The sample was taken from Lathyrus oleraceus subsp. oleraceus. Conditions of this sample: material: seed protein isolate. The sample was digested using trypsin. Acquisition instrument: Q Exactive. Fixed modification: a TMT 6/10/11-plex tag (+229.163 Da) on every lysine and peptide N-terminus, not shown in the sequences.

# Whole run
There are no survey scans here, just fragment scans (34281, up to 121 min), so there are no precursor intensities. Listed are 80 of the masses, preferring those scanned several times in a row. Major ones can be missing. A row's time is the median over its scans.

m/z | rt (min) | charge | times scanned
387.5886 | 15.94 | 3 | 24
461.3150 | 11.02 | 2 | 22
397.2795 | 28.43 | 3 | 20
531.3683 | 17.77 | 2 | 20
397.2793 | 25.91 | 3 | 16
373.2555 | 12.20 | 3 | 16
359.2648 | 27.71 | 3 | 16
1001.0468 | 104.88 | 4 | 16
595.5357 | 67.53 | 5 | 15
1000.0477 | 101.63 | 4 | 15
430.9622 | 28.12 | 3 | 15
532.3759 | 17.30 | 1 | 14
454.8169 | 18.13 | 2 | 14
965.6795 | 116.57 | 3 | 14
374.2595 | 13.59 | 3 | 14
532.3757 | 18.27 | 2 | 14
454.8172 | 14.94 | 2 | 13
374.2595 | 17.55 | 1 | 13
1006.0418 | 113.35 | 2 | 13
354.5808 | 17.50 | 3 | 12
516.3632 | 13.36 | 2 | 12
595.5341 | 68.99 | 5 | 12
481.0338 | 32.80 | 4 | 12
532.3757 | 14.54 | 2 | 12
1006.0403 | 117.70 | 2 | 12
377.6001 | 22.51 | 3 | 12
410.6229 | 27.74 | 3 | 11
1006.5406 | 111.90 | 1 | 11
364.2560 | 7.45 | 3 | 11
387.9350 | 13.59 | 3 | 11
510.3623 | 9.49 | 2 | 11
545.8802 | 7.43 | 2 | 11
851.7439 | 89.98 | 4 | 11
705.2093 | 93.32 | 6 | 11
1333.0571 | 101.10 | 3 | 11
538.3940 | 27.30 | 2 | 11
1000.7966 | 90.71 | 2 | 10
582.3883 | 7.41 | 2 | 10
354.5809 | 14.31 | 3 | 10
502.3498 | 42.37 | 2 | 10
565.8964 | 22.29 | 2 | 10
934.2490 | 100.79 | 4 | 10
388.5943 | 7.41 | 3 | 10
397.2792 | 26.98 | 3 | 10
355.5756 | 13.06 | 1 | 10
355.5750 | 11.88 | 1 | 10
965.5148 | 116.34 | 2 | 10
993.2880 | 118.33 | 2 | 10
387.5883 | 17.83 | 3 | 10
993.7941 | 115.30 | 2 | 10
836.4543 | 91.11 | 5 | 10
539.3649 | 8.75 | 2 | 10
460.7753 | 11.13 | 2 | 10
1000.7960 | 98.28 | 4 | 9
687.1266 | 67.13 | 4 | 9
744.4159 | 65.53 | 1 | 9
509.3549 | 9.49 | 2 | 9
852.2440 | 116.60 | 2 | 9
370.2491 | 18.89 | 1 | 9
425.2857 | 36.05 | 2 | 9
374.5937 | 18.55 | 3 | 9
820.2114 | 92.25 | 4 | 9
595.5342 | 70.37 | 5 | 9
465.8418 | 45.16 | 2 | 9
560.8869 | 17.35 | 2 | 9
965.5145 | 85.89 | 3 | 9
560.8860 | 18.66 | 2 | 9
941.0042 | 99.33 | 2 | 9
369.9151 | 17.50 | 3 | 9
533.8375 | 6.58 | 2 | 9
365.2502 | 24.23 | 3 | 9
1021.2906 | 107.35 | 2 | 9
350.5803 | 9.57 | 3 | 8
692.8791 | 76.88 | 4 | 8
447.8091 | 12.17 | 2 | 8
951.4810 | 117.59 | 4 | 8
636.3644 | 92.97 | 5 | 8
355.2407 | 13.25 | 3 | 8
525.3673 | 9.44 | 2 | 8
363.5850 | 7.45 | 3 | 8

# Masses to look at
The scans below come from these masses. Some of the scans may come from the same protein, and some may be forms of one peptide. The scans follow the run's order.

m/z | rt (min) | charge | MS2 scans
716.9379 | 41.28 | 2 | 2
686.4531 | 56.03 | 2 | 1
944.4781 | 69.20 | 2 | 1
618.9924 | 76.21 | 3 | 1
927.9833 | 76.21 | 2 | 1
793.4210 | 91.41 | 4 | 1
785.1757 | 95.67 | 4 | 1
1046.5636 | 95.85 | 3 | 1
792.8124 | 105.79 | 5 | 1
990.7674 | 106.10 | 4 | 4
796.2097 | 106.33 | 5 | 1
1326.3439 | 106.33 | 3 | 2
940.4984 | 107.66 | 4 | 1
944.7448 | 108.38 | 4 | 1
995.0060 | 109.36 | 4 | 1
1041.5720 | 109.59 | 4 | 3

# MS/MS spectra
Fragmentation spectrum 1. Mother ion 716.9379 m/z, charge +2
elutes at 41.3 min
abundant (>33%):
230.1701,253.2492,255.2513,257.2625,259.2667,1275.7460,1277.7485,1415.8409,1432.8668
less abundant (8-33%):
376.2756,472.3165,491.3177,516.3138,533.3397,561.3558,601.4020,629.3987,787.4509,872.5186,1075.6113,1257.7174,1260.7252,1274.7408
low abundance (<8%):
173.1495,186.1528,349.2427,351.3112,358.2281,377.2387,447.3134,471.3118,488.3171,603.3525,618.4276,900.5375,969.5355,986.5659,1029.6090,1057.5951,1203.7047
ID: FRLPENAK [very high, 99%]
From: SHSP domain-containing protein (KIW84_072971, A0A9D4VPL3)
Peak assignments: 1432.8668 [precursor] | 230.1701 [cleaved tag] | 787.4509 [y5] | 516.3138 [b2-NH3] | 533.3397 [b2] | 629.3987 [b3-NH3] | 872.5186 [b5] | 561.3558 [y3] | 376.2756 [y1] | 900.5375 [y6] | 377.2387 [b1] | 1029.6090 [a7] | 986.5659 [b6] | 1057.5951 [b7] | 618.4276 [a3] | 969.5355 [b6-NH3] | 447.3134 [y2] | 349.2427 [a1]

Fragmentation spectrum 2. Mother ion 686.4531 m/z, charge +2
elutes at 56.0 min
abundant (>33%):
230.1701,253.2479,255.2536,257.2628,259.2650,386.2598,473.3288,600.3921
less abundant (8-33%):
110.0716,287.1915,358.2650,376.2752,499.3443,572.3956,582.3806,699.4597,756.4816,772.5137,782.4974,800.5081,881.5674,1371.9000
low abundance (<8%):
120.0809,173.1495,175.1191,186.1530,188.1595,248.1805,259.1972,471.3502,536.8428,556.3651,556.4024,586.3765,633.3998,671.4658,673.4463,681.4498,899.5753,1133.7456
ID: GVLTVTVPK [very high, 99%]
From: SHSP domain-containing protein (KIW84_072971, A0A9D4VPL3)
Peak assignments: 473.3288 [y2] | 230.1701 [cleaved tag] | 386.2598 [b2] | 600.3921 [b4] | 800.5081 [b6] | 1371.9000 [precursor] | 782.4974 [b6-H2O] | 499.3443 [b3] | 287.1915 [b1] | 358.2650 [a2] | 699.4597 [b5] | 376.2752 [y1] | 572.3956 [y3] | 881.5674 [b7-H2O] | 582.3806 [b4-H2O] | 772.5137 [y5] | 899.5753 [b7] | 673.4463 [y4] | 681.4498 [b5-H2O] | 471.3502 [a3] | 671.4658 [a5] | 259.1972 [a1]

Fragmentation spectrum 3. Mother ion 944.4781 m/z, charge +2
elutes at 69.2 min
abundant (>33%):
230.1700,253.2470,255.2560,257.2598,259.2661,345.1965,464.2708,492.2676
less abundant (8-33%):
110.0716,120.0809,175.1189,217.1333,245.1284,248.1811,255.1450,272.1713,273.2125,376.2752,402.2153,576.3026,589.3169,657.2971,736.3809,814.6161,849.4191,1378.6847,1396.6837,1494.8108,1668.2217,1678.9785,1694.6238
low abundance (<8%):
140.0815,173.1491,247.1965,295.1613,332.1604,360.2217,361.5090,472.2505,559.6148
ID: DFPFSNSSLSASFPR [high, 90%]
From: SHSP domain-containing protein (KIW84_072971, A0A9D4VPL3)
Peak assignments: 345.1965 [b1] | 230.1700 [cleaved tag] | 492.2676 [b2] | 464.2708 [a2] | 1396.6837 [y13] | 255.1450 [y2-NH3] | 120.0809 [imm. F] | 736.3809 [b4] | 1378.6847 [y13-H2O] | 589.3169 [b3] | 175.1189 [y1] | 272.1713 [y2] | 402.2153 [y3-NH3] | 332.1604 [int. PFS]

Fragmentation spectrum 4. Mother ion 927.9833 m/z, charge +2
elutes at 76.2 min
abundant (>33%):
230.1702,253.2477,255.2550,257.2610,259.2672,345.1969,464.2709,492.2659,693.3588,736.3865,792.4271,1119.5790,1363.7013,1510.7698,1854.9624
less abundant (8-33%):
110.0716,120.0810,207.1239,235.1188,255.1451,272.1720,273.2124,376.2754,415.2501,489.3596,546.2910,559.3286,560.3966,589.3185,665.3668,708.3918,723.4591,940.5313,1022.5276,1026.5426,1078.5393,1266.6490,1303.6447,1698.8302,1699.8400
ID: DFPFPSSALSASFPR [very high, 99%]
From: a variant or close relative of SHSP domain-containing protein (KIW84_072971, A0A9D4VPL3)
Peak assignments: 345.1969 [b1] | 1854.9624 [precursor] | 1363.7013 [y13] | 1119.5790 [y11] | 464.2709 [a2] | 492.2659 [b2] | 230.1702 [cleaved tag] | 736.3865 [b4] | 1510.7698 [y14] | 255.1451 [y2-NH3] | 708.3918 [a4] | 589.3185 [b3] | 272.1720 [y2] | 120.0810 [imm. F] | 1266.6490 [y12] | 1078.5393 [b8] | 1022.5276 [y10]

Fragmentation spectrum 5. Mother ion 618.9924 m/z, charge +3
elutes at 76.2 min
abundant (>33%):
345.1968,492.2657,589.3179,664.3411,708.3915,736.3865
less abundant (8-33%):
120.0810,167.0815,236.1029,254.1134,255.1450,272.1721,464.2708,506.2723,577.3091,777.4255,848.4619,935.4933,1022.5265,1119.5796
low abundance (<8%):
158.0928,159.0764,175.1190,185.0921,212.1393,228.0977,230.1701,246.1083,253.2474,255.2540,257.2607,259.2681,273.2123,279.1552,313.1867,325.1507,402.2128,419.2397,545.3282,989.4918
The same neutral mass as scan 4, at another charge and at about the same time. Shared peaks include scan 4's b1, b2, b3, b4, y2, y10 and y11.
ID: DFPFPSSALSASFPR [very high, 99%]
From: a variant or close relative of SHSP domain-containing protein (KIW84_072971, A0A9D4VPL3)
Peak assignments: 492.2657 [b2] | 736.3865 [b4] | 345.1968 [b1] | 664.3411 [y6] | 708.3915 [a4] | 589.3179 [b3] | 255.1450 [y2-NH3] | 464.2708 [a2] | 777.4255 [y7] | 577.3091 [y5] | 1022.5265 [y10] | 506.2723 [y4] | 272.1721 [y2] | 935.4933 [y9] | 120.0810 [imm. F] | 1119.5796 [y11] | 167.0815 [int. PS-H2O] | 848.4619 [y8] | 175.1190 [y1] | 230.1701 [cleaved tag] | 185.0921 [int. PS] | 246.1083 [int. SSA] | 402.2128 [y3-NH3] | 228.0977 [int. SSA-H2O] | 158.0928 [y1-NH3] | 989.4918 [b7-H2O] | 419.2397 [y3] | 159.0764 [int. SA]

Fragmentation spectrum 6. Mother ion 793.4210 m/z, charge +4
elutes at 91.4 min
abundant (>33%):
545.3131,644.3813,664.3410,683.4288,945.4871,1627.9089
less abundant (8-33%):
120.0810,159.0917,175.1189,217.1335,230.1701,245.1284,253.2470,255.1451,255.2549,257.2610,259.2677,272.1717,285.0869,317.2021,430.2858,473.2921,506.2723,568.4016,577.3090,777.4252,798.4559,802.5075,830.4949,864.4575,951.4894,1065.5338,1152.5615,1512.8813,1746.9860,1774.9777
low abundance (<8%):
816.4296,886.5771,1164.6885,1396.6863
Relative to scan 3, the neutral mass is about 1282.71 Da heavier. Recurring here: scan 3's y1, y2 and y13. Moved by the same mass: that scan's b1 to 1627.9089 (b10 here), b2 to 1774.9777 (b11 here).
ID: SLDVWDPLKDFPFSNSSLSASFPR [very high, 99%]
From: SHSP domain-containing protein (KIW84_072971, A0A9D4VPL3)
Peak assignments: 545.3131 [b3] | 1627.9089 [b10] | 945.4871 [b6] | 683.4288 [int. DPLK] | 664.3410 [y6] | 644.3813 [b4] | 255.1451 [y2-NH3] | 230.1701 [cleaved tag] | 1774.9777 [b11] | 159.0917 [imm. W] | 864.4575 [y8] | 120.0810 [imm. F] | 777.4252 [y7] | 577.3090 [y5] | 1746.9860 [a11] | 506.2723 [y4] | 951.4894 [y9] | 1512.8813 [b9] | 568.4016 [int. PLK] | 272.1717 [y2] | 1152.5615 [y11] | 317.2021 [b1] | 1065.5338 [y10] | 245.1284 [y4-NH3++] | 830.4949 [int. PLKDF] | 175.1189 [y1] | 430.2858 [b2] | 473.2921 [int. KD] | 1396.6863 [y13]

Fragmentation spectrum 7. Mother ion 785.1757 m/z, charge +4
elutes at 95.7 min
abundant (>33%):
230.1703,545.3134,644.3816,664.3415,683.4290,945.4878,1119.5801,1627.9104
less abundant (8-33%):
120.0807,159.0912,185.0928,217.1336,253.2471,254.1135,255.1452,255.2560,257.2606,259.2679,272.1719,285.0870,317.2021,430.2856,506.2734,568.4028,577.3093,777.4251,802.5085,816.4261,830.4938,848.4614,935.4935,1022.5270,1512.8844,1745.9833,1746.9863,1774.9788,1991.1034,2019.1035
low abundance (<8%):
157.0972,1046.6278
Compared with scan 5, this peptide measures about 1282.72 Da heavier. Recurring here: that scan's y4, y5, y6, y7, y8, y9, y10 and y11. Moved by the same mass: scan 5's b1 to 1627.9104 (b10 here), b2 to 1774.9788 (b11 here), b4 to 2019.1035 (b13 here).
ID: SLDVWDPLKDFPFPSSALSASFPR [very high, 99%]
From: a variant or close relative of SHSP domain-containing protein (KIW84_072971, A0A9D4VPL3)
Peak assignments: 1627.9104 [b10] | 545.3134 [b3] | 945.4878 [b6] | 683.4290 [int. DPLK] | 644.3816 [b4] | 664.3415 [y6] | 1119.5801 [y11] | 230.1703 [cleaved tag] | 255.1452 [y2-NH3] | 159.0912 [imm. W] | 1774.9788 [b11] | 777.4251 [y7] | 1022.5270 [y10] | 577.3093 [y5] | 935.4935 [y9] | 120.0807 [imm. F] | 2019.1035 [b13] | 272.1719 [y2] | 1991.1034 [a13] | 1746.9863 [a11] | 506.2734 [y4] | 830.4938 [int. PLKDF] | 1512.8844 [b9] | 317.2021 [b1] | 848.4614 [y8] | 568.4028 [int. PLK] | 185.0928 [int. PS] | 430.2856 [b2] | 157.0972 [int. PS-CO]

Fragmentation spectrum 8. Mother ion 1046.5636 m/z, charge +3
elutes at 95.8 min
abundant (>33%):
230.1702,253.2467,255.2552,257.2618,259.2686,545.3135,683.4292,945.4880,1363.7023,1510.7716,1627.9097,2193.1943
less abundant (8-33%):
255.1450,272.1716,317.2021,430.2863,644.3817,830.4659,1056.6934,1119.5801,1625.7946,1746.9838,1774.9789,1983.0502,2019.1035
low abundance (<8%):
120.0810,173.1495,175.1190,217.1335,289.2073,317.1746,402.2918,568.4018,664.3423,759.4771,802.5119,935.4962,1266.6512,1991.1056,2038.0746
The same neutral mass as scan 7, at another charge and at about the same time. Shared peaks include scan 7's b6, b10, b11, b13, y2, y6, y9 and y11.
ID: SLDVWDPLKDFPFPSSALSASFPR [very high, 99%]
From: a variant or close relative of SHSP domain-containing protein (KIW84_072971, A0A9D4VPL3)
Peak assignments: 545.3135 [b3] | 945.4880 [b6] | 230.1702 [cleaved tag] | 1627.9097 [b10] | 1363.7023 [y13] | 2193.1943 [y18] | 683.4292 [int. DPLK] | 1510.7716 [y14] | 1119.5801 [y11] | 644.3817 [b4] | 317.2021 [b1] | 255.1450 [y2-NH3] | 1774.9789 [b11] | 2019.1035 [b13] | 272.1716 [y2] | 1746.9838 [a11] | 430.2863 [b2] | 830.4659 [b5] | 1625.7946 [y15] | 1983.0502 [y16] | 1266.6512 [y12] | 1991.1056 [a13] | 289.2073 [a1] | 175.1190 [y1] | 402.2918 [a2] | 120.0810 [imm. F] | 664.3423 [y6] | 935.4962 [y9] | 568.4018 [int. PLK]

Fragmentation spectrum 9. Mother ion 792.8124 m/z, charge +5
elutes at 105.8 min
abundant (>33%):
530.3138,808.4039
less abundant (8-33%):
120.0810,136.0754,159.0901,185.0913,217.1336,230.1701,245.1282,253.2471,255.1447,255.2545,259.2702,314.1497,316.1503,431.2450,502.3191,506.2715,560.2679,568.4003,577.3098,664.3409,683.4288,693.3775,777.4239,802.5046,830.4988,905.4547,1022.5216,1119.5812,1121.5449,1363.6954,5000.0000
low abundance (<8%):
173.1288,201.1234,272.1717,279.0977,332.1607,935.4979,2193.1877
Compared with scan 7, the neutral mass is about 822.35 Da heavier. Shared peaks include that scan's y2, y4, y5, y6, y7, y9, y10 and y11.
ID: SNVYDPFSLDVWDPLKDFPFPSSALSASFPR [very high, 99%]
From: a variant or close relative of SHSP domain-containing protein (KIW84_072971, A0A9D4VPL3)
Peak assignments: 808.4039 [b5] | 530.3138 [b3] | 664.3409 [y6] | 683.4288 [int. DPLK] | 1119.5812 [y11] | 136.0754 [imm. Y] | 431.2450 [b2] | 120.0810 [imm. F] | 693.3775 [b4] | 230.1701 [cleaved tag] | 502.3191 [a3] | 159.0901 [imm. W] | 577.3098 [y5] | 1363.6954 [y13] | 314.1497 [int. PFS-H2O] | 777.4239 [y7] | 1121.5449 [b8-H2O] | 1022.5216 [y10] | 506.2715 [y4] | 905.4547 [b6] | 830.4988 [int. PLKDF] | 255.1447 [y2-NH3] | 245.1282 [y4-NH3++] | 316.1503 [int. SLD] | 185.0913 [int. PS] | 560.2679 [int. PFSLD] | 568.4003 [int. PLK] | 332.1607 [int. PFS] | 279.0977 [int. YD] | 201.1234 [int. SL] | 173.1288 [int. SL-CO] | 935.4979 [y9] | 272.1717 [y2] | 2193.1877 [y18]

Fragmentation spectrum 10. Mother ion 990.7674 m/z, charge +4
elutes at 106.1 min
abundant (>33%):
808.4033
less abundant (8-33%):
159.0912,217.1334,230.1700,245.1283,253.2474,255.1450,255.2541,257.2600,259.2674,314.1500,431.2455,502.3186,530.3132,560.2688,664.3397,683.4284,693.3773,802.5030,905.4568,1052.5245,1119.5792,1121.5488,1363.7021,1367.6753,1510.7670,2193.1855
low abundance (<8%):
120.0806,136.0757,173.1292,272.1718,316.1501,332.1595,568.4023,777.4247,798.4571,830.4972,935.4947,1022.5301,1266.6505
Same neutral mass as scan 9, in a different charge state and at about the same time. The peaks in common include that scan's y2, y6, y7, y9, y10, y11, y13 and y18.
ID: SNVYDPFSLDVWDPLKDFPFPSSALSASFPR [very high, 99%]
From: a variant or close relative of SHSP domain-containing protein (KIW84_072971, A0A9D4VPL3)
Peak assignments: 808.4033 [b5] | 1119.5792 [y11] | 683.4284 [int. DPLK] | 2193.1855 [y18] | 1363.7021 [y13] | 530.3132 [b3] | 693.3773 [b4] | 230.1700 [cleaved tag] | 905.4568 [b6] | 502.3186 [a3] | 314.1500 [int. PFS-H2O] | 431.2455 [b2] | 159.0912 [imm. W] | 560.2688 [int. PFSLD] | 664.3397 [y6] | 1510.7670 [y14] | 1121.5488 [b8-H2O] | 1367.6753 [b10] | 245.1283 [y4-NH3++] | 1052.5245 [b7] | 255.1450 [y2-NH3] | 830.4972 [int. PLKDF] | 120.0806 [imm. F] | 1022.5301 [y10] | 935.4947 [y9] | 1266.6505 [y12] | 136.0757 [imm. Y] | 332.1595 [int. PFS] | 316.1501 [int. SLD] | 568.4023 [int. PLK] | 272.1718 [y2] | 777.4247 [y7]

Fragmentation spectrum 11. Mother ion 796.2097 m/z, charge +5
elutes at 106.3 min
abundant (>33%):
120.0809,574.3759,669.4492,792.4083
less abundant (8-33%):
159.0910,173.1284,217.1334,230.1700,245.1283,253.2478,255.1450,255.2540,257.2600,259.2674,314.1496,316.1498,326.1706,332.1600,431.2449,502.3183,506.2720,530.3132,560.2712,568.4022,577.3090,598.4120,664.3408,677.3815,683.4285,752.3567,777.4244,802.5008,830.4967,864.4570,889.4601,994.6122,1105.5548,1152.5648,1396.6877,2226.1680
Relative to scan 6, the neutral mass is about 806.36 Da heavier. Recurring here: scan 6's y4, y5, y6, y7, y8, y11 and y13.
ID: SNVFDPFSLDVWDPLKDFPFSNSSLSASFPR [high, 90%]
From: SHSP domain-containing protein (KIW84_072971, A0A9D4VPL3)
Peak assignments: 792.4083 [b5] | 120.0809 [imm. F] | 530.3132 [b3] | 664.3408 [y6] | 683.4285 [int. DPLK] | 431.2449 [b2] | 230.1700 [cleaved tag] | 326.1706 [int. DPL] | 677.3815 [b4] | 314.1496 [int. PFS-H2O] | 502.3183 [a3] | 255.1450 [y2-NH3] | 159.0910 [imm. W] | 245.1283 [y4-NH3++] | 889.4601 [b6] | 577.3090 [y5] | 506.2720 [y4] | 777.4244 [y7] | 864.4570 [y8] | 830.4967 [int. PLKDF] | 1396.6877 [y13] | 332.1600 [int. PFS] | 568.4022 [int. PLK] | 560.2712 [int. PFSLD] | 316.1498 [int. SLD] | 1105.5548 [b8-H2O] | 1152.5648 [y11] | 2226.1680 [y18]
Likely co-fragmented peptide: VGLVAPIDVVVPPGNTGLDPSQTSFFQVLNIPTK, charge 5, m/z 796.45; its peaks: 574.3759 [y3] | 598.4120 [b4] | 669.4492 [b5] | 994.6122 [b8]

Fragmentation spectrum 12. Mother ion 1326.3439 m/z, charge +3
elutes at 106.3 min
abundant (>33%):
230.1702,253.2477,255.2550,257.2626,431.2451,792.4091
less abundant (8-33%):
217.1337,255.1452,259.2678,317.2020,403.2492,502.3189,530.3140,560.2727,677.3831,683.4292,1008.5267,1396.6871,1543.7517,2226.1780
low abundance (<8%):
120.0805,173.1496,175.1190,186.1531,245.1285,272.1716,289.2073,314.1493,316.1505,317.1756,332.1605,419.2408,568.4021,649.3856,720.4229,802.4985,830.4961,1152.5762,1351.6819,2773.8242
Same neutral mass as scan 11, in a different charge state and at about the same time. The peaks in common include scan 11's b2, b3, b4, b5, y11, y13 and y18.
ID: SNVFDPFSLDVWDPLKDFPFSNSSLSASFPR [high, 90%]
From: SHSP domain-containing protein (KIW84_072971, A0A9D4VPL3)
Peak assignments: 792.4091 [b5] | 230.1702 [cleaved tag] | 431.2451 [b2] | 2226.1780 [y18] | 502.3189 [a3] | 530.3140 [b3] | 683.4292 [int. DPLK] | 1396.6871 [y13] | 1543.7517 [y14] | 317.2020 [b1] | 677.3831 [b4] | 255.1452 [y2-NH3] | 403.2492 [a2] | 560.2727 [int. PFSLD] | 1008.5267 [y16++] | 245.1285 [y4-NH3++] | 272.1716 [y2] | 332.1605 [int. PFS] | 120.0805 [imm. F] | 314.1493 [int. PFS-H2O] | 649.3856 [a4] | 1351.6819 [b10] | 289.2073 [a1] | 568.4021 [int. PLK] | 830.4961 [int. PLKDF] | 1152.5762 [y11] | 175.1190 [y1] | 316.1505 [int. SLD] | 419.2408 [y3]

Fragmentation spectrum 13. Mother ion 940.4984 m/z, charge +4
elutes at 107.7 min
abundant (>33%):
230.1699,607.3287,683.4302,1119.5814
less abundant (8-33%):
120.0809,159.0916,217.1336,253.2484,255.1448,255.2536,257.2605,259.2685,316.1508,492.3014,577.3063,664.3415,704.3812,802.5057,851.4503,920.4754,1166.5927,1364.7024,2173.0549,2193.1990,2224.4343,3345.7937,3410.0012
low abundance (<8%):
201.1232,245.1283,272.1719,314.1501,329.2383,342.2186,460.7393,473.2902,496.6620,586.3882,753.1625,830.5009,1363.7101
Relative to scan 9, the neutral mass is about 201.06 Da lighter. The peaks in common include scan 9's y2, y5, y6, y11, y13 and y18. Moved by the same mass: that scan's b5 to 607.3287 (b3 here), b6 to 704.3812 (b4 here).
ID: VYDPFSLDVWDPLKDFPFPSSALSASFPR [high, 90%]
From: a variant or close relative of SHSP domain-containing protein (KIW84_072971, A0A9D4VPL3)
Peak assignments: 607.3287 [b3] | 683.4302 [int. DPLK] | 230.1699 [cleaved tag] | 1119.5814 [y11] | 2193.1990 [y18] | 1166.5927 [b8] | 120.0809 [imm. F] | 920.4754 [b6-H2O] | 664.3415 [y6] | 851.4503 [b5] | 492.3014 [b2] | 159.0916 [imm. W] | 704.3812 [b4] | 316.1508 [int. SLD] | 255.1448 [y2-NH3] | 1364.7024 [y13 iso1] | 577.3063 [y5] | 329.2383 [b1] | 1363.7101 [y13] | 473.2902 [int. KD] | 830.5009 [int. PLKDF] | 272.1719 [y2] | 201.1232 [int. SL] | 245.1283 [y4-NH3++]

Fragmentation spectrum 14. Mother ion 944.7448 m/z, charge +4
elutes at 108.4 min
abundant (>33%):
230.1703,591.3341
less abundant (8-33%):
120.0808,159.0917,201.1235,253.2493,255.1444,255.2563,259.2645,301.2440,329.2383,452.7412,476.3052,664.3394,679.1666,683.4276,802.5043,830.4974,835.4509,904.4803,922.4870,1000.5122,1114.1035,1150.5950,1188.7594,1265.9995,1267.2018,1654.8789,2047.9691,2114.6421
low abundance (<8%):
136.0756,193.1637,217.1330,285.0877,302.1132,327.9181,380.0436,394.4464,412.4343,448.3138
Relative to scan 6, this peptide measures about 605.30 Da heavier. Shared peaks include scan 6's y6. Shifted by that mass: scan 6's b1 to 922.4870 (b6 here), b3 to 1150.5950 (b8 here).
ID: VFDPFSLDVWDPLKDFPFSNSSLSASFPR [high, 90%]
From: SHSP domain-containing protein (KIW84_072971, A0A9D4VPL3)
Peak assignments: 591.3341 [b3] | 230.1703 [cleaved tag] | 1150.5950 [b8] | 683.4276 [int. DPLK] | 120.0808 [imm. F] | 159.0917 [imm. W] | 904.4803 [b6-H2O] | 835.4509 [b5] | 664.3394 [y6] | 922.4870 [b6] | 301.2440 [a1] | 329.2383 [b1] | 830.4974 [int. PLKDF] | 255.1444 [y2-NH3] | 201.1235 [int. SL] | 476.3052 [b2] | 448.3138 [a2] | 302.1132 [int. WD]

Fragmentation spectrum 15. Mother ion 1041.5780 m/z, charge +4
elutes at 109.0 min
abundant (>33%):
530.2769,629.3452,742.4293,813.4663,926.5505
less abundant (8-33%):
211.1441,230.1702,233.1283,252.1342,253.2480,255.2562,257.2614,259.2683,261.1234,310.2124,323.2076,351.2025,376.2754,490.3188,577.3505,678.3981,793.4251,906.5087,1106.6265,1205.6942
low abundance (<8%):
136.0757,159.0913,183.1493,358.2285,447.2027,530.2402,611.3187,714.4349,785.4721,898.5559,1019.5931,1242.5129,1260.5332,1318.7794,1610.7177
ID: QGDVIAIPPGVPYWTYNYGNTPLVIVSLLDTSNK [low, 40%]; or something else [low, 60%]
Peak assignments: 813.4663 [b6] | 926.5505 [b7] | 742.4293 [b5] | 530.2769 [b3] | 629.3452 [b4] | 351.2025 [int. PPGV] | 793.4251 [y5] | 678.3981 [y4] | 230.1702 [cleaved tag] | 906.5087 [y6] | 577.3505 [y3] | 490.3188 [y2] | 1106.6265 [y8] | 252.1342 [int. PPG] | 211.1441 [int. IP] | 376.2754 [y1] | 261.1234 [int. PY] | 233.1283 [int. PY-CO] | 310.2124 [int. PLV] | 1205.6942 [y9] | 898.5559 [a7] | 1318.7794 [y10] | 183.1493 [int. IP-CO] | 785.4721 [a6] | 1019.5931 [y7] | 136.0757 [imm. Y] | 714.4349 [a5] | 447.2027 [int. PYW] | 358.2285 [b1] | 159.0913 [imm. W] | 611.3187 [int. PPGVPY]

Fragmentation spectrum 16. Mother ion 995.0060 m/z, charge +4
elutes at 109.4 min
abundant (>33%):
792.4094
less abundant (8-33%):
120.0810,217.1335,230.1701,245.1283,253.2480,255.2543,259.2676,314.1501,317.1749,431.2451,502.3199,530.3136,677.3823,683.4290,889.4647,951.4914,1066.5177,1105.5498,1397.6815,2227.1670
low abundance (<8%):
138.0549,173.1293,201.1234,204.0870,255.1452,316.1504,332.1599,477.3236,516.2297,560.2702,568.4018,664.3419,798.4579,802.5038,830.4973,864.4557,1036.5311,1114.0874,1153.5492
Same neutral mass as scan 12, in a different charge state, but 3 min later. The peaks in common include that scan's b2, b3, b4 and b5.
ID: SNVFDPFSLDVWDPLKDFPFSNSSLSASFPR [high, 90%]
From: SHSP domain-containing protein (KIW84_072971, A0A9D4VPL3)
Peak assignments: 792.4094 [b5] | 951.4914 [y9] | 683.4290 [int. DPLK] | 530.3136 [b3] | 230.1701 [cleaved tag] | 677.3823 [b4] | 314.1501 [int. PFS-H2O] | 889.4647 [b6] | 120.0810 [imm. F] | 431.2451 [b2] | 1105.5498 [b8-H2O] | 502.3199 [a3] | 245.1283 [y4-NH3++] | 255.1452 [y2-NH3] | 1036.5311 [b7] | 568.4018 [int. PLK] | 560.2702 [int. PFSLD] | 332.1599 [int. PFS] | 864.4557 [y8] | 201.1234 [int. SL] | 316.1504 [int. SLD] | 830.4973 [int. PLKDF] | 664.3419 [y6] | 173.1293 [int. SL-CO]

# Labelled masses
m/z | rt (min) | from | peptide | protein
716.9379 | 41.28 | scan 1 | FRLPENAK | SHSP domain-containing protein (A0A9D4VPL3)
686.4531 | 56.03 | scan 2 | GVLTVTVPK | SHSP domain-containing protein (A0A9D4VPL3)
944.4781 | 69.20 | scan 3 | DFPFSNSSLSASFPR | SHSP domain-containing protein (A0A9D4VPL3)
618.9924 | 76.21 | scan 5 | DFPFPSSALSASFPR | a variant or close relative of SHSP domain-containing protein (A0A9D4VPL3)
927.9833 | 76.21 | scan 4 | DFPFPSSALSASFPR | a variant or close relative of SHSP domain-containing protein (A0A9D4VPL3)
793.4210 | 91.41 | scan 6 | SLDVWDPLKDFPFSNSSLSASFPR | SHSP domain-containing protein (A0A9D4VPL3)
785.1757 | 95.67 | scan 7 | SLDVWDPLKDFPFPSSALSASFPR | a variant or close relative of SHSP domain-containing protein (A0A9D4VPL3)
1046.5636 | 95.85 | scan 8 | SLDVWDPLKDFPFPSSALSASFPR | a variant or close relative of SHSP domain-containing protein (A0A9D4VPL3)
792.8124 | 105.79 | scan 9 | SNVYDPFSLDVWDPLKDFPFPSSALSASFPR | a variant or close relative of SHSP domain-containing protein (A0A9D4VPL3)
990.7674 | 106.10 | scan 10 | SNVYDPFSLDVWDPLKDFPFPSSALSASFPR | a variant or close relative of SHSP domain-containing protein (A0A9D4VPL3)
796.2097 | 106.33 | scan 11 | SNVFDPFSLDVWDPLKDFPFSNSSLSASFPR | SHSP domain-containing protein (A0A9D4VPL3)
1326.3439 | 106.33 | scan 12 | SNVFDPFSLDVWDPLKDFPFSNSSLSASFPR | SHSP domain-containing protein (A0A9D4VPL3)
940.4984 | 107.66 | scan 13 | VYDPFSLDVWDPLKDFPFPSSALSASFPR | a variant or close relative of SHSP domain-containing protein (A0A9D4VPL3)
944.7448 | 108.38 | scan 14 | VFDPFSLDVWDPLKDFPFSNSSLSASFPR | SHSP domain-containing protein (A0A9D4VPL3)
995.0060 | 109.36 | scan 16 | SNVFDPFSLDVWDPLKDFPFSNSSLSASFPR | SHSP domain-containing protein (A0A9D4VPL3)
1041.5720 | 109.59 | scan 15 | QGDVIAIPPGVPYWTYNYGNTPLVIVSLLDTSNK (only a guess) | -

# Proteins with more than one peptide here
- Scans 1, 2, 3, 4, 5, 6, 7, 8, 9, 10, 11, 12, 13, 14 and 16: 10 peptides of SHSP domain-containing protein (KIW84_072971, A0A9D4VPL3) or of its close relatives.